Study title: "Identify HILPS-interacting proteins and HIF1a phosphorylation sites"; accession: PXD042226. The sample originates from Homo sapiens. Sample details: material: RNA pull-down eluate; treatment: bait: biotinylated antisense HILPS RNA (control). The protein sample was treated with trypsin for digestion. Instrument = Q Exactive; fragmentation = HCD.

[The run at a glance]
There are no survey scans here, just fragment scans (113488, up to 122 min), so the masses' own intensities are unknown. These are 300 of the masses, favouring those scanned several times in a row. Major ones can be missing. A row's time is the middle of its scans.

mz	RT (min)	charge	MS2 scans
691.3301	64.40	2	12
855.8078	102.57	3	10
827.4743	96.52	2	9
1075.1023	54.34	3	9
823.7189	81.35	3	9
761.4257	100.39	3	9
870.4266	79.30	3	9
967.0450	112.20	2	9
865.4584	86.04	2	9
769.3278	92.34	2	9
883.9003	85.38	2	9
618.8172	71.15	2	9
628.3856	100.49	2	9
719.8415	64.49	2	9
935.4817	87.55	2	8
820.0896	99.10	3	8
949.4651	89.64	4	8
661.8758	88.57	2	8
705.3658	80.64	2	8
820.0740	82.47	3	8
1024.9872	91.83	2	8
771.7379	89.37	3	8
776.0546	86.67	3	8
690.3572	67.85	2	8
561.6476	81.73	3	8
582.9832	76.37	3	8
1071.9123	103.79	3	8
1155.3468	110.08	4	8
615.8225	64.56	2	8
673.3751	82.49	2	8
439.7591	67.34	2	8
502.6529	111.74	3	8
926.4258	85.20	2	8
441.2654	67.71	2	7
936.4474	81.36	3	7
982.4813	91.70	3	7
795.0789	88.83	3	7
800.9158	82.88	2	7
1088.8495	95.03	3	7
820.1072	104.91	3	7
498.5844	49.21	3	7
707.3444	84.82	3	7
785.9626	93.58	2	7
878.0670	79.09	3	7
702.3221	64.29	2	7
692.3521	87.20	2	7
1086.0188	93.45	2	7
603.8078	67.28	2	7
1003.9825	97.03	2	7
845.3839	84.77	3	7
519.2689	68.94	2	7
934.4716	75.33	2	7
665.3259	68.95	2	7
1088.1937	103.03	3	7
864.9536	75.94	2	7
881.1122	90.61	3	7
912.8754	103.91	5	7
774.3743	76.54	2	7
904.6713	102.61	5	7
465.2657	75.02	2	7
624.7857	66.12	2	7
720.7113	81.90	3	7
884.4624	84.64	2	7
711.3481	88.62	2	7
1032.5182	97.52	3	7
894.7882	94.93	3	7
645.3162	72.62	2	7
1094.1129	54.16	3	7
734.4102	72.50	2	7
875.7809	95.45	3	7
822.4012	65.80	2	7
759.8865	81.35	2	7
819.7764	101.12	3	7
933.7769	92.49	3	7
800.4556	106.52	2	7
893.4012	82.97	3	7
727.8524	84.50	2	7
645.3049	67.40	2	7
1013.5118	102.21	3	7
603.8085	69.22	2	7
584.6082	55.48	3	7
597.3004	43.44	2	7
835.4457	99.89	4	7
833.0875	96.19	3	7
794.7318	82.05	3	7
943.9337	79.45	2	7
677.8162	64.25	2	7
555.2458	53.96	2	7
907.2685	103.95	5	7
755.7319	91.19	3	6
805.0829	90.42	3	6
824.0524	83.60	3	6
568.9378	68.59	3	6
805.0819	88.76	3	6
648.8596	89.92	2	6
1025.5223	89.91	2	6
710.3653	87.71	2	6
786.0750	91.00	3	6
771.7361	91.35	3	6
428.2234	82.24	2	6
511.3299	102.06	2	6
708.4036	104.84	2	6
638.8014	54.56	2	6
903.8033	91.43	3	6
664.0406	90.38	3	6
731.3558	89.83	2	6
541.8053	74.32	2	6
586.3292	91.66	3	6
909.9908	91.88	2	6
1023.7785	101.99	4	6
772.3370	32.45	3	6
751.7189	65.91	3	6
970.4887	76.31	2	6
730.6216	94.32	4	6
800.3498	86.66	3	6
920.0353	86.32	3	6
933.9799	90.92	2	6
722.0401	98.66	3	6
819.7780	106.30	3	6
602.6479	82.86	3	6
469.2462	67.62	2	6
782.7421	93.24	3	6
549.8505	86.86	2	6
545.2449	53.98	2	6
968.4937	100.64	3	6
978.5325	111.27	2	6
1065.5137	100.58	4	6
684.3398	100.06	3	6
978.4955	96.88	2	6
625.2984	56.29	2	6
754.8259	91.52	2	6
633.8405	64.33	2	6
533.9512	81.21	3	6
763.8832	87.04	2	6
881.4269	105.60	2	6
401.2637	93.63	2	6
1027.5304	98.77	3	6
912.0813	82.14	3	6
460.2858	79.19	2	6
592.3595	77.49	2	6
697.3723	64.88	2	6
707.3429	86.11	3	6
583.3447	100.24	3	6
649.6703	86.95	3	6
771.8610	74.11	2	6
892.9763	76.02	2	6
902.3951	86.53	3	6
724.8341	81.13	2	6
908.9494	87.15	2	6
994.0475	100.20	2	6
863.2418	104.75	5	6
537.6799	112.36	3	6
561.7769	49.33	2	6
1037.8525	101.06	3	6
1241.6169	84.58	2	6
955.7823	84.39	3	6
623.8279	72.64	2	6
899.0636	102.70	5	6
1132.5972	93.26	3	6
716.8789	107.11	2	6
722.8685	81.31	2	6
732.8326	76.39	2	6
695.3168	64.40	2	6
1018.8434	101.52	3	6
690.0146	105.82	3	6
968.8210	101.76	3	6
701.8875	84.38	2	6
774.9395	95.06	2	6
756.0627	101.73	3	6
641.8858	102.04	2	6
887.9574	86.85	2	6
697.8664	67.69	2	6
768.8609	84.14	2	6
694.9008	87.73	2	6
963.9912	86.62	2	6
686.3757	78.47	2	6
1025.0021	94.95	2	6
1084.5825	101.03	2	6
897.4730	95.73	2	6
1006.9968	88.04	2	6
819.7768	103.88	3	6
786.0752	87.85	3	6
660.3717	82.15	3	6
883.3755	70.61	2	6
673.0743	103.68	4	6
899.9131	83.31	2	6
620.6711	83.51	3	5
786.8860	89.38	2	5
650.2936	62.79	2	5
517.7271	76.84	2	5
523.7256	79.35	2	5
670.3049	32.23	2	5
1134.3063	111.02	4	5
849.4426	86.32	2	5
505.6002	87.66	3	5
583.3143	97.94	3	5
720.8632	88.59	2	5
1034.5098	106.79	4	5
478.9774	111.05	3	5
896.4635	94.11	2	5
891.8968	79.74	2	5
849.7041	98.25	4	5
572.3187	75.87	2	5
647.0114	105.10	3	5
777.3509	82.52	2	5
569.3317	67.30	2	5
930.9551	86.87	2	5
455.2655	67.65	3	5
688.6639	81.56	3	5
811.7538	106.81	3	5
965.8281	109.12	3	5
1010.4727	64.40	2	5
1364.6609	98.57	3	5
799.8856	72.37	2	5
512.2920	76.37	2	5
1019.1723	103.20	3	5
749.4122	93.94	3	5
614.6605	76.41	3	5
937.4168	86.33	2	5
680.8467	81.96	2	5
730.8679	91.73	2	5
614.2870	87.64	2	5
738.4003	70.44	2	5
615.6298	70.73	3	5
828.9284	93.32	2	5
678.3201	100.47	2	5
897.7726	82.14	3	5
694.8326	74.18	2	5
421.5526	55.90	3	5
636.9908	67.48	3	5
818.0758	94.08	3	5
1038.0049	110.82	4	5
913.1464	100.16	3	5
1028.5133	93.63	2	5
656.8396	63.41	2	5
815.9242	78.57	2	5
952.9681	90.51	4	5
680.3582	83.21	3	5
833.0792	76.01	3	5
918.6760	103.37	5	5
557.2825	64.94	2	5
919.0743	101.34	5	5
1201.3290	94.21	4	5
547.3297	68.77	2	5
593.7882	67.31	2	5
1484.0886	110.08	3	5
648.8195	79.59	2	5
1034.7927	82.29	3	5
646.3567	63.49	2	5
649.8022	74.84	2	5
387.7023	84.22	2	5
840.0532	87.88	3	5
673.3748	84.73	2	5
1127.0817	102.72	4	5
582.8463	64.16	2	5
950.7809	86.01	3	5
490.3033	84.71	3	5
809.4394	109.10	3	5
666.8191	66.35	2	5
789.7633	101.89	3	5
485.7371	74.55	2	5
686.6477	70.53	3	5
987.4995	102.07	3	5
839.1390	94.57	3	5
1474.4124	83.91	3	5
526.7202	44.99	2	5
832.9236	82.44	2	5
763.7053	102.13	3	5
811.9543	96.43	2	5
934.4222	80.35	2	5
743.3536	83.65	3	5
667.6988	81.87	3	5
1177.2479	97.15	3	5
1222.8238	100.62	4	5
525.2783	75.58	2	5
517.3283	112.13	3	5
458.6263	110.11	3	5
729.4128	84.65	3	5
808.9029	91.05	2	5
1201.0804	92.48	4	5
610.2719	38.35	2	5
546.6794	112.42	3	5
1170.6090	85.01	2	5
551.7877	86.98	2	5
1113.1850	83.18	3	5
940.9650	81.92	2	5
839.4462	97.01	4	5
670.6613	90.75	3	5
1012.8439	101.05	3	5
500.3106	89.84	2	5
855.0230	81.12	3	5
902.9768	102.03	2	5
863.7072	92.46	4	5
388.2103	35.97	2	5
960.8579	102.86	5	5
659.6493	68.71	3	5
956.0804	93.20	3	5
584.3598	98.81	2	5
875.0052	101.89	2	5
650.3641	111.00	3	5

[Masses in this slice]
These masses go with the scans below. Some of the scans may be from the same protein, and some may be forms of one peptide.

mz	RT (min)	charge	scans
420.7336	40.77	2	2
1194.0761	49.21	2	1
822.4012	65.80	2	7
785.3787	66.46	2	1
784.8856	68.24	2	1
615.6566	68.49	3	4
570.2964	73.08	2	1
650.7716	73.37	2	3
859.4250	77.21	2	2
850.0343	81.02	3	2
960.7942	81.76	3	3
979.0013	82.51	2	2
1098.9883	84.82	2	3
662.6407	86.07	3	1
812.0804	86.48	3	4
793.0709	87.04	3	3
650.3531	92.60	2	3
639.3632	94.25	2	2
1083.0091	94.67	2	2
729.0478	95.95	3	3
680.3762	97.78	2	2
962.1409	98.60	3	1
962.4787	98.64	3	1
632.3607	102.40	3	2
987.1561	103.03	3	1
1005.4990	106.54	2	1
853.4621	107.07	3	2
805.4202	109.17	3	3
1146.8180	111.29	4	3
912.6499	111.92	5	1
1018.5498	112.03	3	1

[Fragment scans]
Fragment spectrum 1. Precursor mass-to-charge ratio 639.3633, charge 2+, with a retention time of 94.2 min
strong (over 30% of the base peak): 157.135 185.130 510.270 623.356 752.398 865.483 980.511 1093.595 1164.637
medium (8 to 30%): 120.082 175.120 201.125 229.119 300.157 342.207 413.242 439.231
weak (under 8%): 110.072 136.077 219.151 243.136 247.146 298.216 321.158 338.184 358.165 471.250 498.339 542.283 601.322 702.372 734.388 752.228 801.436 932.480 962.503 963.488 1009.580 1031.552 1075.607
What each peak is:
| m/z | ion |
|---|---|
| 175.12 | y1+ +R |
| 338.18 | y2+ +Y |
| 439.23 | y3+ +T |
| 510.27 | y4+ +A |
| 623.36 | y5+ +I |
| 752.40 | y6+ +E |
| 865.48 | y7+ +I |
| 980.51 | y8+ +D |
| 1093.60 | y9+ +L |
| 1164.64 | y10+ +A |
| 185.13 | b2+ +LA |
| 298.22 | b3+ +L |
| 413.24 | b4+ +D |
| 321.16 | y2-NH3+ |
| 734.39 | y6-H2O+ |
| 962.50 | y8-H2O+ |
| 963.49 | y8-NH3+ |
| 157.14 | a2+ |
| 201.13 | int LD-CO |
| 229.12 | int LD |
| 243.14 | int IE |
| 300.16 | int ALD |
| 342.21 | int LDI |
| 358.17 | int DIE |
| 471.25 | int LDIE |
| 136.08 | imm. Y |
Rank 1: LALDIEIATYR (50%); LALDLEIATYR (50%)
The I/L forms fit the peaks equally well.
From: Keratin, type II cytoskeletal 1 (KRT1, P04264) (or a close relative), a common contaminant

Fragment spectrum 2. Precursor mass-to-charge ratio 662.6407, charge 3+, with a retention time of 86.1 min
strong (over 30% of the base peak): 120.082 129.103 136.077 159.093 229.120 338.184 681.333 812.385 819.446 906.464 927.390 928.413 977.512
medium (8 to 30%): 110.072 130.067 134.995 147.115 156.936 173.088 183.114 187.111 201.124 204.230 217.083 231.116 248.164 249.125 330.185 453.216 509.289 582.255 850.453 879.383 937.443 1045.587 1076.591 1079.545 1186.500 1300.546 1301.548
What each peak is:
| m/z | ion |
|---|---|
| 338.18 | y2+ +YR |
| 453.22 | y3+ +D |
| 582.26 | y4+ +E |
| 681.33 | y5+ +V |
| 927.39 | y7+ +DM |
| 1186.50 | y9+ +MQ |
| 1300.55 | y10+ +N |
| 229.12 | b2+ +LD |
| 928.41 | y15-NH3++ |
| 201.12 | a2+ |
| 136.08 | imm. Y |
| 1301.55 | y10+ 13C |
Rank 1: LDSELKNMQDMVEDYR (99%)
From: Keratin, type II cytoskeletal 1 (KRT1, P04264) (or a close relative), a common contaminant

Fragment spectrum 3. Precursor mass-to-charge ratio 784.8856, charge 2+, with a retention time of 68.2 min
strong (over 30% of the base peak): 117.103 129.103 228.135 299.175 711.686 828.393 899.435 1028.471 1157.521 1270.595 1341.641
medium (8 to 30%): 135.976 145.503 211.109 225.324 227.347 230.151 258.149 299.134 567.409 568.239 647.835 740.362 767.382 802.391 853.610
What each peak is:
| m/z | ion |
|---|---|
| 828.39 | y7+ |
| 899.44 | y8+ +A |
| 1028.47 | y9+ +E |
| 1157.52 | y10+ +E |
| 1270.60 | y11+ +L |
| 1341.64 | y12+ +A |
| 228.14 | b2+ +VQ |
| 299.18 | b3+ +A |
| 129.10 | y1-H2O+ |
| 211.11 | b2-NH3+ |
Rank 1: VQALEEANND[-18.0106]LENK (30%); VQALEEANNDLE[-18.0106]NK (5%)
Localization is not certain.
From: Keratin, type I cytoskeletal 9 (KRT9, P35527) (or a close relative), a common contaminant, if the peptide is right

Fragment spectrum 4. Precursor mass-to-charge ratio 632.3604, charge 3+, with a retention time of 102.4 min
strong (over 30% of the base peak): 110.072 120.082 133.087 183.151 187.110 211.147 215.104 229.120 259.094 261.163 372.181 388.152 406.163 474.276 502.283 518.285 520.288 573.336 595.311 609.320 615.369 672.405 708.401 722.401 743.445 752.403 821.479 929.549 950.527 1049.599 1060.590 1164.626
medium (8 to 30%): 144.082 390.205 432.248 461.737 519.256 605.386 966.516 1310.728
What each peak is:
| m/z | ion |
|---|---|
| 474.28 | y4+ |
| 573.34 | y5+ +V |
| 672.41 | y6+ +V |
| 743.45 | y7+ +A |
| 929.55 | y9+ +SV |
| 1060.59 | y10+ +M |
| 1310.73 | y12+ +HL |
| 211.15 | b2+ +IP |
| 722.40 | b6+ |
| 966.52 | b8+ +LM |
| 229.12 | y4-NH3++ |
| 518.29 | b9-H2O++ |
| 183.15 | a2+ |
| 609.32 | int PFVQH |
| 110.07 | imm. H |
| 120.08 | imm. F |
Rank 1: IPFVQHLMSVAVVEAVR (99%)
From: Biotin--protein ligase (HLCS, P50747)

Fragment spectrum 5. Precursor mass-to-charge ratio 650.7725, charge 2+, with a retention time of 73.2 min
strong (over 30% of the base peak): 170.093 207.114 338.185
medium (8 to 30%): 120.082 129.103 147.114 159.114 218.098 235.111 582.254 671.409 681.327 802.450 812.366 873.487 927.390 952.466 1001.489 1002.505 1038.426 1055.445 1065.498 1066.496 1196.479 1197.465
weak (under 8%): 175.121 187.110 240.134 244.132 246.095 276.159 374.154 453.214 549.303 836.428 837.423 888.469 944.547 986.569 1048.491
Against scan 2, the neutral mass is about 685.37 Da lighter. The peaks in common include scan 2's y2+, y3+, y4+, y5+ and y7+.
What each peak is:
| m/z | ion |
|---|---|
| 175.12 | y1+ +R |
| 338.19 | y2+ +Y |
| 453.21 | y3+ +D |
| 582.25 | y4+ +E |
| 681.33 | y5+ +V |
| 812.37 | y6+ +M |
| 927.39 | y7+ +D |
| 1055.45 | y8+ +Q |
| 246.10 | b2+ +NM |
| 374.15 | b3+ +Q |
| 1038.43 | y8-NH3+ |
| 218.10 | a2+ |
Rank 1: NMQDMVEDYR (99%)
From: Keratin, type II cytoskeletal 1 (KRT1, P04264) (or a close relative), a common contaminant

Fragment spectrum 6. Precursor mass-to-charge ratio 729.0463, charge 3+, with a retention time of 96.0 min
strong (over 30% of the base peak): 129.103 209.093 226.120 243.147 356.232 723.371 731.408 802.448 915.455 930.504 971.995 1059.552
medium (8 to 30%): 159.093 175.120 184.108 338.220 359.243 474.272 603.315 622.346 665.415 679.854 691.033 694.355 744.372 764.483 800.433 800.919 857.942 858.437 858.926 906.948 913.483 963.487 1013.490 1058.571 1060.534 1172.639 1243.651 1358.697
What each peak is:
| m/z | ion |
|---|---|
| 175.12 | y1+ +R |
| 359.24 | y3+ +LA |
| 474.27 | y4+ +D |
| 603.32 | y5+ +E |
| 731.41 | y6+ +K |
| 802.45 | y7+ +A |
| 930.50 | y8+ +Q |
| 1059.55 | y9+ +Q[+0.9840] |
| 1172.64 | y10+ +L |
| 622.35 | y11++ +A |
| 1358.70 | y12+ +D |
| 679.85 | y12++ |
| 744.37 | y13++ +E |
| 800.92 | y14++ +L |
| 858.44 | y15++ +D |
| 915.46 | y16++ +N |
| 972.00 | y17++ +L |
| 691.03 | y18+++ +K |
| 243.15 | b2+ +NK |
| 356.23 | b3+ +L |
| 1013.49 | b9+ |
| 913.48 | y8-NH3+ |
| 906.95 | y16-NH3++ |
| 963.49 | y17-NH3++ |
| 226.12 | b2-NH3+ |
| 338.22 | b3-H2O+ |
| 723.37 | p-NH3+++ |
Rank 1: NKLNDLEDALQ[+0.9840]QAKEDLAR (98%)
From: Keratin, type II cytoskeletal 1 (KRT1, P04264) (or a close relative), a common contaminant

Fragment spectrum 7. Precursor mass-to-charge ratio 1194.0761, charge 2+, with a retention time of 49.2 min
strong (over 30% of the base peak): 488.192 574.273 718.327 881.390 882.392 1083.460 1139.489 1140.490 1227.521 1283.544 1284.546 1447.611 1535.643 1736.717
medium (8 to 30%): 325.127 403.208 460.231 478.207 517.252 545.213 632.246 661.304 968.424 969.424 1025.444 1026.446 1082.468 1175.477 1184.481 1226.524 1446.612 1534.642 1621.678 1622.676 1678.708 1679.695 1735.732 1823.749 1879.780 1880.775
What each peak is:
| m/z | ion |
|---|---|
| 545.21 | b4+ |
| 632.25 | b5+ +S |
| 882.39 | b7+ +HL |
| 969.42 | b8+ +S |
| 1026.45 | b9+ +G |
| 1083.46 | b10+ +G |
Rank 1: MSYYSHLSGGLGC[+57.0215]GLAVAVTMGR (90%)
From: Putative keratin-associated protein 20-4 (KRTAP20-4, Q3LI62), a common contaminant
Apparently also in the isolation window: GGGGGGYGSGGSSYGSGGGSYGSGGGGGGGR, charge 2, m/z 1192.49; its peaks: y5+ 403.21, y6+ 460.23, y7+ 517.25, y8+ 574.27, y9+ 661.30, y10+ 718.33, y11+ 881.39, y12+ 968.42, y14+ 1082.47, y15+ 1139.49, y16+ 1226.52, y17+ 1283.54, y18+ 1446.61

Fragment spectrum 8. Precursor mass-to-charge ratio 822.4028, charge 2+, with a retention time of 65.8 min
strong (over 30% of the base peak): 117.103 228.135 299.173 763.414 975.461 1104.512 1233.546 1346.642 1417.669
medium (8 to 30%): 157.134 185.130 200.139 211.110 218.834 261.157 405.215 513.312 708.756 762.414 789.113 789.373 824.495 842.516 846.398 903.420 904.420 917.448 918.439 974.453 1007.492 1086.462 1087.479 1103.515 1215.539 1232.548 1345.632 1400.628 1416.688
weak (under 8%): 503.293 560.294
What each peak is:
| m/z | ion |
|---|---|
| 261.16 | y2+ +NK |
| 789.37 | y6+ |
| 903.42 | y7+ +N |
| 974.45 | y8+ +A |
| 1232.55 | y10+ +EE |
| 1345.63 | y11+ +L |
| 228.14 | b2+ +VQ |
| 299.17 | b3+ +A |
| 211.11 | b2-NH3+ |
| 200.14 | a2+ |
| 157.13 | int AL-CO |
| 185.13 | int AL |
Rank 1: VQALEEANND[+57.0215]LENK (55%); VQALEEANNDLE[+57.0215]NK (15%)
Localization is not certain.
From: Keratin, type I cytoskeletal 9 (KRT9, P35527) (or a close relative), a common contaminant, if the peptide is right

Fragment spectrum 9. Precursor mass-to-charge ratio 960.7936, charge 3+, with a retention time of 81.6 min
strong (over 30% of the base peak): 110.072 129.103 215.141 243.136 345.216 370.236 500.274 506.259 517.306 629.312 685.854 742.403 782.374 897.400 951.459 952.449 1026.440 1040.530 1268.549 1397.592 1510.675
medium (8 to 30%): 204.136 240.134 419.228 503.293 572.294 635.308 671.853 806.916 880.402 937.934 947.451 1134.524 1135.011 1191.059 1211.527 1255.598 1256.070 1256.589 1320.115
What each peak is:
| m/z | ion |
|---|---|
| 204.14 | y2+ +GK |
| 419.23 | y5+ +SGA |
| 506.26 | y6+ +S |
| 635.31 | y7+ +E |
| 782.37 | y8+ +F |
| 897.40 | y9+ +D |
| 1026.44 | y10+ +E |
| 1211.53 | y12+ +GQ |
| 1268.55 | y13+ +G |
| 1397.59 | y14+ +E |
| 1510.68 | y15+ +L |
| 937.93 | y18++ +HNL |
| 1134.52 | y21++ +ETY |
| 1191.06 | y22++ +I |
| 243.14 | b2+ +LE |
| 500.27 | b4+ +KE |
| 742.40 | b6+ +IE |
| 572.29 | b9++ +TYH |
| 629.31 | b10++ +N |
| 685.85 | b11++ +L |
| 806.92 | b13++ +LE |
| 129.10 | y1-H2O+ |
| 215.14 | a2+ |
| 110.07 | imm. H |
Rank 1: LEKEIETYHNLLEGGQEDFESSGAGK (99%)
From: Keratin, type I cytoskeletal 9 (KRT9, P35527) (or a close relative), a common contaminant

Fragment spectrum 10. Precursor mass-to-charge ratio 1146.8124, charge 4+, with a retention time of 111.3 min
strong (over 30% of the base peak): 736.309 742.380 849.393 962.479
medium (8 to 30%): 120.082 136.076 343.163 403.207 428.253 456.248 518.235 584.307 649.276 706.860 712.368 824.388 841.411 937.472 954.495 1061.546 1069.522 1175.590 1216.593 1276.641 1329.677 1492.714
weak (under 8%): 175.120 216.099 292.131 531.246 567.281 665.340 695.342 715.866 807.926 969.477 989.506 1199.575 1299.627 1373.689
What each peak is: -
Rank 1: unassigned

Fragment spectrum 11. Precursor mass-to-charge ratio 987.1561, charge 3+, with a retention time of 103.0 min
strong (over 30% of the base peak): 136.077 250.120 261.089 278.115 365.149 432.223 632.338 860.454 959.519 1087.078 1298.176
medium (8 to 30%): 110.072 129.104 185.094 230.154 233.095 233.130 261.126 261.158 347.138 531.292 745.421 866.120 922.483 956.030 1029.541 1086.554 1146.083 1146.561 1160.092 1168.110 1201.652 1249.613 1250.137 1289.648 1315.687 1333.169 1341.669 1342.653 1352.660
What each peak is:
| m/z | ion |
|---|---|
| 261.16 | y2+ +NK |
| 432.22 | y4+ +GN |
| 531.29 | y5+ +V |
| 632.34 | y6+ +T |
| 745.42 | y7+ +L |
| 860.45 | y8+ +D |
| 959.52 | y9+ +V |
| 1315.69 | y12+ +DQI |
| 922.48 | y16++ |
| 1029.54 | y18++ +TI |
| 1086.55 | y19++ +N |
| 1168.11 | y20++ +Y |
| 1249.61 | y21++ +Y |
| 1298.18 | y22++ +P |
| 1341.67 | y23++ +S |
| 278.12 | b2+ +NY |
| 365.15 | b3+ +S |
| 129.10 | y1-H2O+ |
| 1289.65 | y22-NH3++ |
| 1333.17 | y23-NH3++ |
| 261.09 | b2-NH3+ |
| 347.14 | b3-H2O+ |
| 250.12 | a2+ |
| 185.09 | int SP |
| 233.13 | int PY-CO |
| 261.13 | int PY |
| 136.08 | imm. Y |
Rank 1: NYSPYYNTIDDLK[+57.0215]DQIVDLTVGNNK (25%); NYSPYYNTID[+57.0215]DLKDQIVDLTVGNNK (25%); NYSPYYNTIDD[+57.0215]LKDQIVDLTVGNNK (25%)
Localization is not certain.
From: Keratin, type I cytoskeletal 9 (KRT9, P35527) (or a close relative), a common contaminant, if the peptide is right

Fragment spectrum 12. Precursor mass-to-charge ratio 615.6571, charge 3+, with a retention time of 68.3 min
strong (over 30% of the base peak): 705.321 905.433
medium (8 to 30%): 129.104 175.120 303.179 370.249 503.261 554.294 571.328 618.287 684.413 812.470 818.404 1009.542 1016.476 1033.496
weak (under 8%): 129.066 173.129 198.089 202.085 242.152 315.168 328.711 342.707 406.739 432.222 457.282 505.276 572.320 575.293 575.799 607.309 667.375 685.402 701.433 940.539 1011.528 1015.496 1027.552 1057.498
What each peak is:
| m/z | ion |
|---|---|
| 175.12 | y1+ +R |
| 303.18 | y2+ +Q |
| 432.22 | y3+ +E |
| 503.26 | y4+ +A |
| 618.29 | y5+ +D |
| 705.32 | y6+ +S |
| 818.40 | y7+ +I |
| 905.43 | y8+ +S |
| 1033.50 | y9+ +Q |
| 370.25 | b3+ +KQI |
| 457.28 | b4+ +S |
| 571.33 | b5+ +N |
| 684.41 | b6+ +L |
| 342.71 | b6++ |
| 812.47 | b7+ +Q |
| 406.74 | b7++ |
| 940.54 | b8+ +Q |
| 1027.55 | b9+ +S |
| 1015.50 | y9-H2O+ |
| 1016.48 | y9-NH3+ |
| 554.29 | b5-NH3+ |
| 667.38 | b6-NH3+ |
| 1009.54 | b9-H2O+ |
| 505.28 | b9-H2O++ |
| 202.09 | int SN |
| 242.15 | int QI |
| 315.17 | int ISN |
Rank 1: KQISNLQQSISDAEQR (99%)
From: Keratin, type II cytoskeletal 1 (KRT1, P04264) (or a close relative), a common contaminant

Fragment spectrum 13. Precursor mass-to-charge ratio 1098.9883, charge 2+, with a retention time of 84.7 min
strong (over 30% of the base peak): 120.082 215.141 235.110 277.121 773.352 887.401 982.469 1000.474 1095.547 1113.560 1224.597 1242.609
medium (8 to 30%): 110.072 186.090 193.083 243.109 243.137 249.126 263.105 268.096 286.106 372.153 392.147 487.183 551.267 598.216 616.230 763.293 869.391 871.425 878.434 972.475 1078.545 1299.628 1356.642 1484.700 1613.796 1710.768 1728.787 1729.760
What each peak is:
| m/z | ion |
|---|---|
| 193.08 | y2+ +SS |
| 243.14 | b2+ +EI |
| 773.35 | b6+ |
| 887.40 | b7+ +N |
| 1000.47 | b8+ +L |
| 1113.56 | b9+ +L |
| 1242.61 | b10+ +E |
| 1299.63 | b11+ +G |
| 1356.64 | b12+ +G |
| 1484.70 | b13+ +Q |
| 1728.79 | b15+ +ED |
| 869.39 | b7-H2O+ |
| 982.47 | b8-H2O+ |
| 1095.55 | b9-H2O+ |
| 1224.60 | b10-H2O+ |
| 1710.77 | b15-H2O+ |
| 215.14 | a2+ |
| 186.09 | int GQ |
| 235.11 | int DF-CO |
| 243.11 | int GGQ |
| 249.13 | int FE-CO |
| 263.11 | int DF |
| 277.12 | int FE |
| 372.15 | int EGGQ |
| 392.15 | int EDF |
| 110.07 | imm. H |
| 120.08 | imm. F |
Rank 1: EIETYHNLLEGGQEDFESS (99%)
From: Keratin, type I cytoskeletal 9 (KRT9, P35527) (or a close relative), a common contaminant

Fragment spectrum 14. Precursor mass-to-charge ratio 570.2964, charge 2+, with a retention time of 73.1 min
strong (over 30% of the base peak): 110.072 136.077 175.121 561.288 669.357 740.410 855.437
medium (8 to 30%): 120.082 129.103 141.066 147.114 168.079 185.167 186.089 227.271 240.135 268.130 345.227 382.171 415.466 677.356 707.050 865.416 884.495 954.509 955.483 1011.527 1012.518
What each peak is:
| m/z | ion |
|---|---|
| 175.12 | y1+ +R |
| 345.23 | y3+ +GL |
| 740.41 | y7+ |
| 855.44 | y8+ +D |
| 954.51 | y9+ +V |
| 1011.53 | y10+ +G |
| 186.09 | b2+ +QG |
| 168.08 | b2-H2O+ |
| 268.13 | b3-NH3+ |
| 382.17 | b4-H2O+ |
| 561.29 | p-H2O++ |
Rank 1: QGVDAD[-18.0106]INGLR (85%)
From: Keratin, type I cytoskeletal 9 (KRT9, P35527) (or a close relative), a common contaminant

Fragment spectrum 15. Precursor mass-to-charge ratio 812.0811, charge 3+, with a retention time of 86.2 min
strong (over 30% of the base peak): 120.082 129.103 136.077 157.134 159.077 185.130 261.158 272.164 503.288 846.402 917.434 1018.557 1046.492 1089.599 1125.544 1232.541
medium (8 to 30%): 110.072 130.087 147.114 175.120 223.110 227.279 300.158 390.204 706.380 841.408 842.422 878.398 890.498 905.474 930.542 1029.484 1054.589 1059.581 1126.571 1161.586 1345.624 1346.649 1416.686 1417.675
What each peak is:
| m/z | ion |
|---|---|
| 147.11 | y1+ +K |
| 261.16 | y2+ +N |
| 390.20 | y3+ +E |
| 503.29 | y4+ +L |
| 846.40 | y7+ +NND |
| 917.43 | y8+ +A |
| 1046.49 | y9+ +E |
| 1232.54 | y10+ +E[+57.0215] |
| 1345.62 | y11+ +L |
| 1416.69 | y12+ +A |
| 1125.54 | y19++ |
| 185.13 | b2+ +LA |
| 272.16 | b3+ +S |
| 890.50 | b8+ |
| 1018.56 | b9+ +Q |
| 1089.60 | b10+ +A |
| 129.10 | y1-H2O+ |
| 130.09 | y1-NH3+ |
| 157.13 | a2+ |
| 159.08 | int AS |
| 300.16 | int LE[+57.0215] |
| 136.08 | imm. Y |
Rank 1: LASYLDKVQALE[+57.0215]EANNDLENK (85%)
From: Keratin, type I cytoskeletal 9 (KRT9, P35527) (or a close relative), a common contaminant

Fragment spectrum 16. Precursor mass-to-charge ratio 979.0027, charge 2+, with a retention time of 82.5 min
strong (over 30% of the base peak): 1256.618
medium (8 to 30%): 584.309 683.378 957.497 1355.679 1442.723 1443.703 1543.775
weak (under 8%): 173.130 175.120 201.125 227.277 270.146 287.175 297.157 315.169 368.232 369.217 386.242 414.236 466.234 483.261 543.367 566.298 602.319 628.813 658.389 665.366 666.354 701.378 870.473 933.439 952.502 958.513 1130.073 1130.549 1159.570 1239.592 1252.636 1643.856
What each peak is:
| m/z | ion |
|---|---|
| 175.12 | y1+ +R |
| 543.37 | y5+ |
| 658.39 | y6+ +D |
| 870.47 | y8+ +PD |
| 957.50 | y9+ +S |
| 1159.57 | y11+ +SD |
| 1256.62 | y12+ +P |
| 628.81 | y12++ |
| 1355.68 | y13+ +V |
| 1442.72 | y14+ +S |
| 1543.78 | y15+ +T |
| 315.17 | b4+ |
| 414.24 | b5+ +V |
| 602.32 | b7+ +TS |
| 701.38 | b8+ +V |
| 1239.59 | y12-NH3+ |
| 297.16 | b4-H2O+ |
| 584.31 | b7-H2O+ |
| 683.38 | b8-H2O+ |
| 287.18 | a4+ |
| 386.24 | a5+ |
| 173.13 | int VT-CO |
| 201.13 | int VT |
Rank 1: GTGVVTSVPSDSPDDIAALR (99%)
From: Leucine--tRNA ligase, cytoplasmic (LARS1, Q9P2J5)

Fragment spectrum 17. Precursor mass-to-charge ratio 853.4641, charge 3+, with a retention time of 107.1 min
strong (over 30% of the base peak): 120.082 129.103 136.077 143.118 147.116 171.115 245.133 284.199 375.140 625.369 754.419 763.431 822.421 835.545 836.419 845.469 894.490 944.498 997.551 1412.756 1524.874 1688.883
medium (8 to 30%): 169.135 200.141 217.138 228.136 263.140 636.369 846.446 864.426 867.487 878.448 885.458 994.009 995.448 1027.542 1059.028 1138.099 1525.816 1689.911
What each peak is:
| m/z | ion |
|---|---|
| 147.12 | y1+ +K |
| 625.37 | y5+ |
| 754.42 | y6+ +E |
| 867.49 | y7+ +L |
| 1412.76 | y12+ |
| 1525.82 | y13+ +L |
| 763.43 | y13++ |
| 1688.88 | y14+ +Y |
| 894.49 | y15++ +V |
| 1138.10 | y19++ |
| 171.12 | b2+ +AV |
| 284.20 | b3+ +L |
| 129.10 | y1-H2O+ |
| 836.42 | y14-NH3++ |
| 885.46 | y15-H2O++ |
| 143.12 | a2+ |
| 200.14 | int NI-CO |
| 217.14 | int LM-CO |
| 228.14 | int NI |
| 245.13 | int LM |
| 263.14 | int VY |
| 136.08 | imm. Y |
Rank 1: AVLMENIVYLTN[+0.9840]SLELEHIEVK (80%)
From: Leucine--tRNA ligase, cytoplasmic (LARS1, Q9P2J5), if the peptide is right

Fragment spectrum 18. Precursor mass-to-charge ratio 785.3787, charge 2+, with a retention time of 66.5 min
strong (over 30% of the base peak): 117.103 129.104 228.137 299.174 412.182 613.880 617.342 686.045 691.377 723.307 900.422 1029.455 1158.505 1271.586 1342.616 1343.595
What each peak is:
| m/z | ion |
|---|---|
| 900.42 | y8+ |
| 1029.46 | y9+ +E |
| 1158.51 | y10+ +E |
| 1271.59 | y11+ +L |
| 1342.62 | y12+ +A |
| 228.14 | b2+ +VQ |
| 299.17 | b3+ +A |
| 129.10 | y1-H2O+ |
Rank 1: VQALEEAN[-17.0265]NDLENK (10%); VQALEEANN[-17.0265]DLENK (10%); VQALEEANNDLEN[-17.0265]K (10%)
Localization is not certain.
From: Keratin, type I cytoskeletal 9 (KRT9, P35527) (or a close relative), a common contaminant, if the peptide is right

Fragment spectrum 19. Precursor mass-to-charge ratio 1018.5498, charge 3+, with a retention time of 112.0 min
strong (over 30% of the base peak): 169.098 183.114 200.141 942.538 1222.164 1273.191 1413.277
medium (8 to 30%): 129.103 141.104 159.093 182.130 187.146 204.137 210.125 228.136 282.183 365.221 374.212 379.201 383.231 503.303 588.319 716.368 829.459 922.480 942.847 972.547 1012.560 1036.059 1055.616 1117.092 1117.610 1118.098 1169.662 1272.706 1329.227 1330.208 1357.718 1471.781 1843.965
What each peak is:
| m/z | ion |
|---|---|
| 204.14 | y2+ +GK |
| 503.30 | y4+ +WL |
| 972.55 | y8+ |
| 1843.97 | y16+ |
| 922.48 | y16++ |
| 1117.09 | y19++ +YLL |
| 1222.16 | y21++ +PL |
| 1272.71 | y22++ +T |
| 1329.23 | y23++ +L |
| 1413.28 | y25++ +PA |
| 228.14 | b2+ +QV |
| 129.10 | y1-H2O+ |
| 210.13 | b2-H2O+ |
| 379.20 | b4-NH3+ |
| 200.14 | a2+ |
| 1012.56 | p-NH3+++ |
| 141.10 | int PA-CO |
| 169.10 | int PA |
| 282.18 | int PAL |
| 374.21 | int PLY |
| 383.23 | int PALT |
| 159.09 | imm. W |
Rank 1: QVPALTPLYLLSAAEEIRDPLMQWLGK selected as M+1 (30%); Q[+0.9840]VPALTPLYLLSAAEEIRDPLMQWLGK (10%)
From: Biotin--protein ligase (HLCS, P50747), if the peptide is right

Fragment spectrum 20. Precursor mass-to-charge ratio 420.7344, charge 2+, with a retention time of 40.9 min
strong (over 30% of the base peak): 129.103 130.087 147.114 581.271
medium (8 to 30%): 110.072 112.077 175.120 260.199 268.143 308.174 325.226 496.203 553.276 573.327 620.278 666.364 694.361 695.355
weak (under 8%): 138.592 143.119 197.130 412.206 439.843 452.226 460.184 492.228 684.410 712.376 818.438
What each peak is:
| m/z | ion |
|---|---|
| 147.11 | y1+ +K |
| 260.20 | y2+ +I |
| 573.33 | y5+ +PSE |
| 268.14 | b2+ +Q[-17.0265]R |
| 452.23 | b4+ +PS |
| 581.27 | b5+ +E |
| 694.36 | b6+ +I |
| 129.10 | y1-H2O+ |
| 130.09 | y1-NH3+ |
| 553.28 | a5+ |
| 666.36 | a6+ |
Rank 1: Q[-17.0265]RPSEIK (70%)
From: Keratin, type I cytoskeletal 16 (KRT16, P08779) (or a close relative), a common contaminant, if the peptide is right

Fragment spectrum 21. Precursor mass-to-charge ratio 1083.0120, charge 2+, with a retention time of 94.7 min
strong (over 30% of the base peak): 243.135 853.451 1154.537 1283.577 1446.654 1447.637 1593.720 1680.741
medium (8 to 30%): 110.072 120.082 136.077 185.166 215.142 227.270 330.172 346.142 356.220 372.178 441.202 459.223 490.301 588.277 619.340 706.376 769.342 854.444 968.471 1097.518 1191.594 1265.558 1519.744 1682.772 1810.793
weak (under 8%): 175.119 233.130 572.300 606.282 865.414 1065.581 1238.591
What each peak is:
| m/z | ion |
|---|---|
| 175.12 | y1+ +R |
| 490.30 | y4+ +TLT |
| 619.34 | y5+ +E |
| 706.38 | y6+ +S |
| 853.45 | y7+ +F |
| 968.47 | y8+ +D |
| 1097.52 | y9+ +E |
| 1154.54 | y10+ +G |
| 1283.58 | y11+ +E |
| 1446.65 | y12+ +Y |
| 1593.72 | y13+ +F |
| 1680.74 | y14+ +S |
| 243.14 | b2+ +IE |
| 356.22 | b3+ +I |
| 572.30 | b5+ +ES |
| 1265.56 | y11-H2O+ |
| 215.14 | a2+ |
| 372.18 | int EIE |
| 120.08 | imm. F |
| 136.08 | imm. Y |
Rank 1: IEIESFYEGEDFSETLTR (90%)
From: Endoplasmic reticulum chaperone BiP (HSPA5, P11021)

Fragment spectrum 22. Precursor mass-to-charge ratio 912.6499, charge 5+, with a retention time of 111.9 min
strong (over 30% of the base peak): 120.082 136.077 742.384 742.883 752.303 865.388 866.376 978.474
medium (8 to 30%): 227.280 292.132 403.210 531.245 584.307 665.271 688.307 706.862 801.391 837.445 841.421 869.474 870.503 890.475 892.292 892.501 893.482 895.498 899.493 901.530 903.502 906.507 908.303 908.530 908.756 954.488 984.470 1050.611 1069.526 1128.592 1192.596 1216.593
What each peak is:
| m/z | ion |
|---|---|
| 403.21 | y3+ +NNR |
| 665.27 | y5+ +M[+15.9949]D |
| 752.30 | y6+ +S |
| 865.39 | y7+ +L |
| 978.47 | y8+ +I |
| 584.31 | b5+ |
| 954.49 | b8+ +QEI |
| 1069.53 | b9+ +D |
| 1216.59 | b10+ +F |
| 688.31 | y6-CH4SO+ |
| 801.39 | y7-CH4SO+ |
| 292.13 | int YQ |
| 120.08 | imm. F |
| 136.08 | imm. Y |
Rank 1: LDNLQQEIDFLTALYQAELSQM[+15.9949]QTQISETNVILSM[+15.9949]DNNR (90%)
From: Keratin, type II cytoskeletal 1 (KRT1, P04264) (or a close relative), a common contaminant

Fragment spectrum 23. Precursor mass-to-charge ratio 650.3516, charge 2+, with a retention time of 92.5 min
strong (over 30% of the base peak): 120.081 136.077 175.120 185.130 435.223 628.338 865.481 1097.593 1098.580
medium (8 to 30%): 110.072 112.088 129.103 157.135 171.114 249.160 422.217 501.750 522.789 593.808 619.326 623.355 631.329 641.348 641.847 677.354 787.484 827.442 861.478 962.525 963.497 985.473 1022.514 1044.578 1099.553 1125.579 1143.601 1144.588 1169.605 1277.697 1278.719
What each peak is:
| m/z | ion |
|---|---|
| 175.12 | y1+ +R |
| 623.36 | y5+ |
| 865.48 | y7+ +LE |
| 501.75 | y8++ +D[+21.9819] |
| 593.81 | y10++ +AL |
| 185.13 | b2+ +LA |
| 435.22 | b4+ +LD[+21.9819] |
| 677.35 | b6+ +LE |
| 861.48 | b8+ +IA |
| 962.53 | b9+ +T |
| 1125.58 | b10+ +Y |
| 985.47 | y8-NH3+ |
| 157.14 | a2+ |
| 1097.59 | a10+ |
| 641.35 | p-H2O++ |
| 641.85 | p-NH3++ |
| 112.09 | imm. R-NH3 |
| 136.08 | imm. Y |
Rank 1: LALDLEIATYR plus a sodium ion in place of a proton (+21.982 Da), site not determined (80%); LALDIEIATYR plus a sodium ion in place of a proton (+21.982 Da), site not determined (10%)
The I/L forms fit the peaks equally well.
From: Keratin, type II cytoskeletal 1 (KRT1, P04264) (or a close relative), a common contaminant

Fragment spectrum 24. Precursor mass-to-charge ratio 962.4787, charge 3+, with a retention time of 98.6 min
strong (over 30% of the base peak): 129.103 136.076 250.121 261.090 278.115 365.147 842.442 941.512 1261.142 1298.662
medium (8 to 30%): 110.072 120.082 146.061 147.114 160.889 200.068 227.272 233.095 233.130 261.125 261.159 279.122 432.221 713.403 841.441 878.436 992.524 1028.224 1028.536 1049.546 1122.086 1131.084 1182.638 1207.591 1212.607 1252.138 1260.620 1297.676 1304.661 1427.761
What each peak is:
| m/z | ion |
|---|---|
| 147.11 | y1+ +K |
| 261.16 | y2+ +N |
| 432.22 | y4+ +GN |
| 1298.66 | y12+ |
| 992.52 | y18++ |
| 1049.55 | y19++ +N |
| 1131.08 | y20++ +Y |
| 1212.61 | y21++ +Y |
| 1261.14 | y22++ +P |
| 1304.66 | y23++ +S |
| 278.12 | b2+ +NY |
| 365.15 | b3+ +S |
| 129.10 | y1-H2O+ |
| 842.44 | y8-H2O+ |
| 941.51 | y9-H2O+ |
| 1122.09 | y20-H2O++ |
| 1252.14 | y22-H2O++ |
| 261.09 | b2-NH3+ |
| 250.12 | a2+ |
| 233.13 | int PY-CO |
| 261.13 | int PY |
| 136.08 | imm. Y |
Rank 1: NYSPYYNTIDDLKDQ[-17.0265]IVDLTVGNNK (35%)
From: Keratin, type I cytoskeletal 9 (KRT9, P35527) (or a close relative), a common contaminant, if the peptide is right

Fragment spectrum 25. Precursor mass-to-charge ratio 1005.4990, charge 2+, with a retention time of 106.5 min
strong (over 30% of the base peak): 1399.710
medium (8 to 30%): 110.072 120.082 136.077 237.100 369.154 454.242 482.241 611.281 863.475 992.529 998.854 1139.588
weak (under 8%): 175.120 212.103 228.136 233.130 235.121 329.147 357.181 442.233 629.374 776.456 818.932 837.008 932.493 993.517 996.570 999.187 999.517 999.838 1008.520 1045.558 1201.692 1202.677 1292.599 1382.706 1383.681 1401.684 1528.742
What each peak is:
| m/z | ion |
|---|---|
| 175.12 | y1+ +R |
| 629.37 | y5+ |
| 776.46 | y6+ +F |
| 863.48 | y7+ +S |
| 992.53 | y8+ +E |
| 1139.59 | y9+ +F |
| 1399.71 | y11+ +PY |
| 1528.74 | y12+ +E |
| 369.15 | b3+ +TH[+15.9949]N |
| 482.24 | b4+ +L |
| 611.28 | b5+ +E |
| 1382.71 | y11-NH3+ |
| 237.10 | b2-H2O+ |
| 454.24 | a4+ |
| 228.14 | int NL |
| 357.18 | int NLE |
| 110.07 | imm. H |
| 120.08 | imm. F |
| 136.08 | imm. Y |
Rank 1: TH[+15.9949]NLEPYFESFINNLR (75%)
From: Keratin, type II cytoskeletal 1 (KRT1, P04264) (or a close relative), a common contaminant, if the peptide is right

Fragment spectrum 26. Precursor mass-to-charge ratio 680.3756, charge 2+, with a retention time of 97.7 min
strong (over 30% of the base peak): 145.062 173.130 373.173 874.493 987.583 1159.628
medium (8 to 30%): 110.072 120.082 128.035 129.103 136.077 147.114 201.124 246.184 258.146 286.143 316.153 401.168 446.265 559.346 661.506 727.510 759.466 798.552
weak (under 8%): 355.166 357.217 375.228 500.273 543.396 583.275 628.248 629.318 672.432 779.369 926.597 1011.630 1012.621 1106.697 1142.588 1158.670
What each peak is:
| m/z | ion |
|---|---|
| 147.11 | y1+ +K |
| 246.18 | y2+ +V |
| 375.23 | y3+ +E |
| 446.27 | y4+ +A |
| 559.35 | y5+ +I |
| 672.43 | y6+ +I |
| 759.47 | y7+ +S |
| 874.49 | y8+ +D |
| 987.58 | y9+ +L |
| 1159.63 | y10+ +D[+57.0215] |
| 201.12 | b2+ +SL |
| 373.17 | b3+ +D[+57.0215] |
| 129.10 | y1-H2O+ |
| 357.22 | y3-H2O+ |
| 1142.59 | y10-NH3+ |
| 355.17 | b3-H2O+ |
| 583.28 | b5-H2O+ |
| 173.13 | a2+ |
| 258.15 | int LD[+57.0215]-CO |
| 286.14 | int LD[+57.0215] |
| 316.15 | int LDS |
| 401.17 | int D[+57.0215]LD |
Rank 1: SLD[+57.0215]LDSIIAEVK (90%)
From: Keratin, type II cytoskeletal 1 (KRT1, P04264) (or a close relative), a common contaminant

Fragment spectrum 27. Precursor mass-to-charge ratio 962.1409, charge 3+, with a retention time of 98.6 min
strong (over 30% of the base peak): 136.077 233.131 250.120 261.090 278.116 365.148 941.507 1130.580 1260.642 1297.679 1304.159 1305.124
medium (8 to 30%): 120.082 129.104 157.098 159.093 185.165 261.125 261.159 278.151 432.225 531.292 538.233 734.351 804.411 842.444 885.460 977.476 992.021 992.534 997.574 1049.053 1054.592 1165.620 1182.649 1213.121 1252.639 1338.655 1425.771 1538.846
What each peak is:
| m/z | ion |
|---|---|
| 261.16 | y2+ +NK |
| 432.23 | y4+ +GN |
| 531.29 | y5+ +V |
| 842.44 | y8+ +D[-18.0106]LT |
| 941.51 | y9+ +V |
| 1054.59 | y10+ +I |
| 1182.65 | y11+ +Q |
| 1297.68 | y12+ +D |
| 1425.77 | y13+ +K |
| 1538.85 | y14+ +L |
| 992.02 | y18++ |
| 1049.05 | y19++ +N |
| 1130.58 | y20++ +Y |
| 1260.64 | y22++ +PY |
| 1304.16 | y23++ +S |
| 278.12 | b2+ +NY |
| 365.15 | b3+ +S |
| 129.10 | y1-H2O+ |
| 1165.62 | y11-NH3+ |
| 261.09 | b2-NH3+ |
| 250.12 | a2+ |
| 157.10 | int VG |
| 233.13 | int PY-CO |
| 261.13 | int PY |
| 538.23 | int PYYN |
| 136.08 | imm. Y |
Rank 1: NYSPYYNTIDDLKDQIVD[-18.0106]LTVGNNK (65%); NYSPYYNTIDDLKDQIVDLT[-18.0106]VGNNK (25%)
Localization is not certain.
From: Keratin, type I cytoskeletal 9 (KRT9, P35527) (or a close relative), a common contaminant

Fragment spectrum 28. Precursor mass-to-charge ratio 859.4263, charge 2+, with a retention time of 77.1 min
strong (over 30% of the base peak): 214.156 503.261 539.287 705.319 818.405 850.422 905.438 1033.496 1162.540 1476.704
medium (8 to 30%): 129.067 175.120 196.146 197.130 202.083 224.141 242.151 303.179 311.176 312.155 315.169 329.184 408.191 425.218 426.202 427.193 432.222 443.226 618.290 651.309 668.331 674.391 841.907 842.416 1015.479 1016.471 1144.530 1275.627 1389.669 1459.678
Compared with scan 12, this peptide measures about 127.11 Da lighter. Shared peaks include that scan's y2+, y3+, y4+, y5+, y6+, y7+, y8+ and y9+.
What each peak is:
| m/z | ion |
|---|---|
| 175.12 | y1+ +R |
| 303.18 | y2+ +Q |
| 432.22 | y3+ +E |
| 503.26 | y4+ +A |
| 618.29 | y5+ +D |
| 705.32 | y6+ +S |
| 818.41 | y7+ +I |
| 905.44 | y8+ +S |
| 1033.50 | y9+ +Q |
| 1162.54 | y10+ +Q[+0.9840] |
| 1275.63 | y11+ +L |
| 1389.67 | y12+ +N |
| 1476.70 | y13+ +S |
| 242.15 | b2+ +QI |
| 329.18 | b3+ +S |
| 443.23 | b4+ +N |
| 1015.48 | y9-H2O+ |
| 1016.47 | y9-NH3+ |
| 1144.53 | y10-H2O+ |
| 1459.68 | y13-NH3+ |
| 224.14 | b2-H2O+ |
| 311.18 | b3-H2O+ |
| 312.16 | b3-NH3+ |
| 425.22 | b4-H2O+ |
| 426.20 | b4-NH3+ |
| 539.29 | b5-NH3+ |
| 668.33 | b6-NH3+ |
| 214.16 | a2+ |
| 850.42 | p-H2O++ |
| 202.08 | int SN |
| 315.17 | int ISN |
Rank 1: QISNLQ[+0.9840]QSISDAEQR (99%)
From: Keratin, type II cytoskeletal 1 (KRT1, P04264) (or a close relative), a common contaminant

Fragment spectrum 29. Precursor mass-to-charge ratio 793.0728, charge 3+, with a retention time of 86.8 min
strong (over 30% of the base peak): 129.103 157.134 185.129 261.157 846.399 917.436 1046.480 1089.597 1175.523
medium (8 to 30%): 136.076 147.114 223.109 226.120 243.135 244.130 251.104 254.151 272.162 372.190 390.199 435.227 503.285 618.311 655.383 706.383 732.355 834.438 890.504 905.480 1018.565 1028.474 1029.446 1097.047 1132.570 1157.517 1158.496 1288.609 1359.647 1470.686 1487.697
Against scan 15, this peptide measures about 57.02 Da lighter. Shared peaks include that scan's b10+, y1+, y2+, y3+, y4+, y7+, y8+ and y9+. Moved by the same mass, divided by the ion's charge: that scan's y10+ to 1175.52, y11+ to 1288.61, y12+ to 1359.65, y19++ to 1097.05.
What each peak is:
| m/z | ion |
|---|---|
| 147.11 | y1+ +K |
| 261.16 | y2+ +N |
| 390.20 | y3+ +E |
| 503.29 | y4+ +L |
| 618.31 | y5+ +D |
| 732.36 | y6+ +N |
| 846.40 | y7+ +N |
| 917.44 | y8+ +A |
| 1046.48 | y9+ +E |
| 1175.52 | y10+ +E |
| 1288.61 | y11+ +L |
| 1359.65 | y12+ +A |
| 1487.70 | y13+ +Q |
| 1097.05 | y19++ |
| 1132.57 | y20++ +A |
| 185.13 | b2+ +LA |
| 272.16 | b3+ +S |
| 435.23 | b4+ +Y |
| 890.50 | b8+ |
| 1018.57 | b9+ +Q |
| 1089.60 | b10+ +A |
| 129.10 | y1-H2O+ |
| 244.13 | y2-NH3+ |
| 372.19 | y3-H2O+ |
| 1028.47 | y9-H2O+ |
| 1029.45 | y9-NH3+ |
| 1157.52 | y10-H2O+ |
| 1158.50 | y10-NH3+ |
| 1470.69 | y13-NH3+ |
| 254.15 | b3-H2O+ |
| 157.13 | a2+ |
| 223.11 | int SY-CO |
| 243.14 | int LE |
| 251.10 | int SY |
| 136.08 | imm. Y |
Rank 1: LASYLDKVQALEEANNDLENK (99%)
From: Keratin, type I cytoskeletal 9 (KRT9, P35527) (or a close relative), a common contaminant

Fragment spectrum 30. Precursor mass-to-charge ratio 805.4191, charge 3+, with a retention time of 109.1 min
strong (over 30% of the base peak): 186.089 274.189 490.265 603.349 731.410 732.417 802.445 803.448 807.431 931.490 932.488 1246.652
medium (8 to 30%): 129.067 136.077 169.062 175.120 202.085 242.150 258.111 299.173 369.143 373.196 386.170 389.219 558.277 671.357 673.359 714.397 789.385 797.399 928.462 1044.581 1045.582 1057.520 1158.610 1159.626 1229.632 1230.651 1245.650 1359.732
What each peak is:
| m/z | ion |
|---|---|
| 175.12 | y1+ +R |
| 274.19 | y2+ +V |
| 389.22 | y3+ +D |
| 490.27 | y4+ +T |
| 603.35 | y5+ +I |
| 731.41 | y6+ +Q |
| 802.45 | y7+ +A |
| 931.49 | y8+ +E |
| 1044.58 | y9+ +L |
| 1158.61 | y10+ +N |
| 1245.65 | y11+ +S |
| 186.09 | b2+ +GQ |
| 299.17 | b3+ +L |
| 558.28 | b5+ +QM |
| 671.36 | b6+ +I |
| 928.46 | b8+ +QE |
| 169.06 | b2-NH3+ |
| 202.09 | int SN |
| 242.15 | int QL |
| 258.11 | int QE |
| 373.20 | int LQM |
| 386.17 | int QEQ |
Rank 1: GQLQMIQEQISNLEAQITDVR (99%)
From: Keratin, type I cytoskeletal 9 (KRT9, P35527) (or a close relative), a common contaminant

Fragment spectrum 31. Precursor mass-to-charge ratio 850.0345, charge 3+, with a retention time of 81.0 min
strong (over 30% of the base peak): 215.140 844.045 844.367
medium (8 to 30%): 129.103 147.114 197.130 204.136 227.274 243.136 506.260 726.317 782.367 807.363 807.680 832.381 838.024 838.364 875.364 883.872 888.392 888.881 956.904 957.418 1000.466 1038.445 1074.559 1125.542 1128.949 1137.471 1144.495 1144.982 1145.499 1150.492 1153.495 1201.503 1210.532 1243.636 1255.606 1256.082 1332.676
Against scan 9, this peptide measures about 332.28 Da lighter. Shared peaks include scan 9's y2+, y6+ and y8+.
What each peak is:
| m/z | ion |
|---|---|
| 147.11 | y1+ +K |
| 204.14 | y2+ +G |
| 506.26 | y6+ |
| 782.37 | y8+ +FE |
| 888.39 | y17++ |
| 956.90 | y18++ +H |
| 1038.45 | y19++ +Y |
| 726.32 | y20+++ +T |
| 1153.50 | y21++ +E |
| 243.14 | b2+ +EI |
| 1000.47 | b8+ |
| 807.36 | b14++ |
| 883.87 | b15++ +D[+37.9559] |
| 957.42 | b16++ +F |
| 1137.47 | b20++ |
| 1201.50 | b22++ +AG |
| 129.10 | y1-H2O+ |
| 1144.50 | y21-H2O++ |
| 1144.98 | y21-NH3++ |
| 875.36 | b15-NH3++ |
| 1128.95 | b20-NH3++ |
| 215.14 | a2+ |
| 844.05 | p-H2O+++ |
| 844.37 | p-NH3+++ |
Rank 1: EIETYHNLLEGGQEDFESSGAGK and a potassium ion in place of a proton (+37.956 Da), position not fixed by the fragments (90%)
From: Keratin, type I cytoskeletal 9 (KRT9, P35527) (or a close relative), a common contaminant

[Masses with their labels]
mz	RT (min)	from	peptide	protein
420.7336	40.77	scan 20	Q[-17.0265]RPSEIK (uncertain)	KRT16 (or a close relative), a contaminant, if the peptide is right
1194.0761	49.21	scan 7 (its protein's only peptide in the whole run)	MSYYSHLSGGLGC[+57.0215]GLAVAVTMGR	KRTAP20-4, a contaminant (rests on one peptide)
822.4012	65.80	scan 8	VQALEEANND[+57.0215]LENK (uncertain)	KRT9 (or a close relative), a contaminant, if the peptide is right
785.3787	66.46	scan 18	VQALEEAN[-17.0265]NDLENK (only a guess)	KRT9 (or a close relative), a contaminant, if the peptide is right
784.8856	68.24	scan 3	VQALEEANND[-18.0106]LENK (only a guess)	KRT9 (or a close relative), a contaminant, if the peptide is right
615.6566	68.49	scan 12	KQISNLQQSISDAEQR	KRT1 (or a close relative), a contaminant
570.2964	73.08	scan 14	QGVDAD[-18.0106]INGLR	KRT9 (or a close relative), a contaminant
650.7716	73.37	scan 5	NMQDMVEDYR	KRT1 (or a close relative), a contaminant
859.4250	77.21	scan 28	QISNLQ[+0.9840]QSISDAEQR	KRT1 (or a close relative), a contaminant
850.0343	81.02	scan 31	EIETYHNLLEGGQEDFESSGAGK with a potassium ion in place of a proton (+37.956 Da) (unlocalised)	KRT9 (or a close relative), a contaminant
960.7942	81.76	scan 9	LEKEIETYHNLLEGGQEDFESSGAGK	KRT9 (or a close relative), a contaminant
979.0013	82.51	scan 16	GTGVVTSVPSDSPDDIAALR	LARS1
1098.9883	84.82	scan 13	EIETYHNLLEGGQEDFESS	KRT9 (or a close relative), a contaminant
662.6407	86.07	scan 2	LDSELKNMQDMVEDYR	KRT1 (or a close relative), a contaminant
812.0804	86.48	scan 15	LASYLDKVQALE[+57.0215]EANNDLENK	KRT9 (or a close relative), a contaminant
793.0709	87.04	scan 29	LASYLDKVQALEEANNDLENK	KRT9 (or a close relative), a contaminant
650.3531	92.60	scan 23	LALDLEIATYR with a sodium ion in place of a proton (+21.982 Da); the site is not settled (I or L uncertain)	KRT1 (or a close relative), a contaminant
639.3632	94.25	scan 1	LALDIEIATYR (I or L uncertain)	KRT1 (or a close relative), a contaminant
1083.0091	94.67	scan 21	IEIESFYEGEDFSETLTR	HSPA5
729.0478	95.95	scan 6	NKLNDLEDALQ[+0.9840]QAKEDLAR	KRT1 (or a close relative), a contaminant
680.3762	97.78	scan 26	SLD[+57.0215]LDSIIAEVK	KRT1 (or a close relative), a contaminant
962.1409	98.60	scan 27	NYSPYYNTIDDLKDQIVD[-18.0106]LTVGNNK (site uncertain)	KRT9 (or a close relative), a contaminant
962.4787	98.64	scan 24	NYSPYYNTIDDLKDQ[-17.0265]IVDLTVGNNK (only a guess)	KRT9 (or a close relative), a contaminant, if the peptide is right
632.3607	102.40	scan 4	IPFVQHLMSVAVVEAVR	HLCS
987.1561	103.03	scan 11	NYSPYYNTIDDLK[+57.0215]DQIVDLTVGNNK (only a guess)	KRT9 (or a close relative), a contaminant, if the peptide is right
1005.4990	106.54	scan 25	TH[+15.9949]NLEPYFESFINNLR (uncertain)	KRT1 (or a close relative), a contaminant, if the peptide is right
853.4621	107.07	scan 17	AVLMENIVYLTN[+0.9840]SLELEHIEVK (uncertain)	LARS1, if the peptide is right
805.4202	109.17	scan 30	GQLQMIQEQISNLEAQITDVR	KRT9 (or a close relative), a contaminant
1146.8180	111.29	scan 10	no label	-
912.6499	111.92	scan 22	LDNLQQEIDFLTALYQAELSQM[+15.9949]QTQISETNVILSM[+15.9949]DNNR	KRT1 (or a close relative), a contaminant
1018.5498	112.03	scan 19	QVPALTPLYLLSAAEEIRDPLMQWLGK selected as M+1 (only a guess)	HLCS, if the peptide is right

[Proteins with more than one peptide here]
- Scans 1, 2, 5, 6, 12, 22, 23, 26 and 28: 9 peptides of Keratin, type II cytoskeletal 1 (KRT1, P04264), a common contaminant. These scans cover residues 252-267, 305-355, 417-432, 442-460 and 473-483 of its 644 residues. 2 of the peptides could also come from a close relative. Scan 25 may belong here too.
- Scans 9, 13, 14, 15, 27, 29, 30 and 31: 7 peptides of Keratin, type I cytoskeletal 9 (KRT9, P35527), a common contaminant. These scans cover residues 164-184, 200-224, 251-261, 407-427 and 447-472 of its 623 residues. Scans 3, 8, 11, 18 and 24 may belong here too.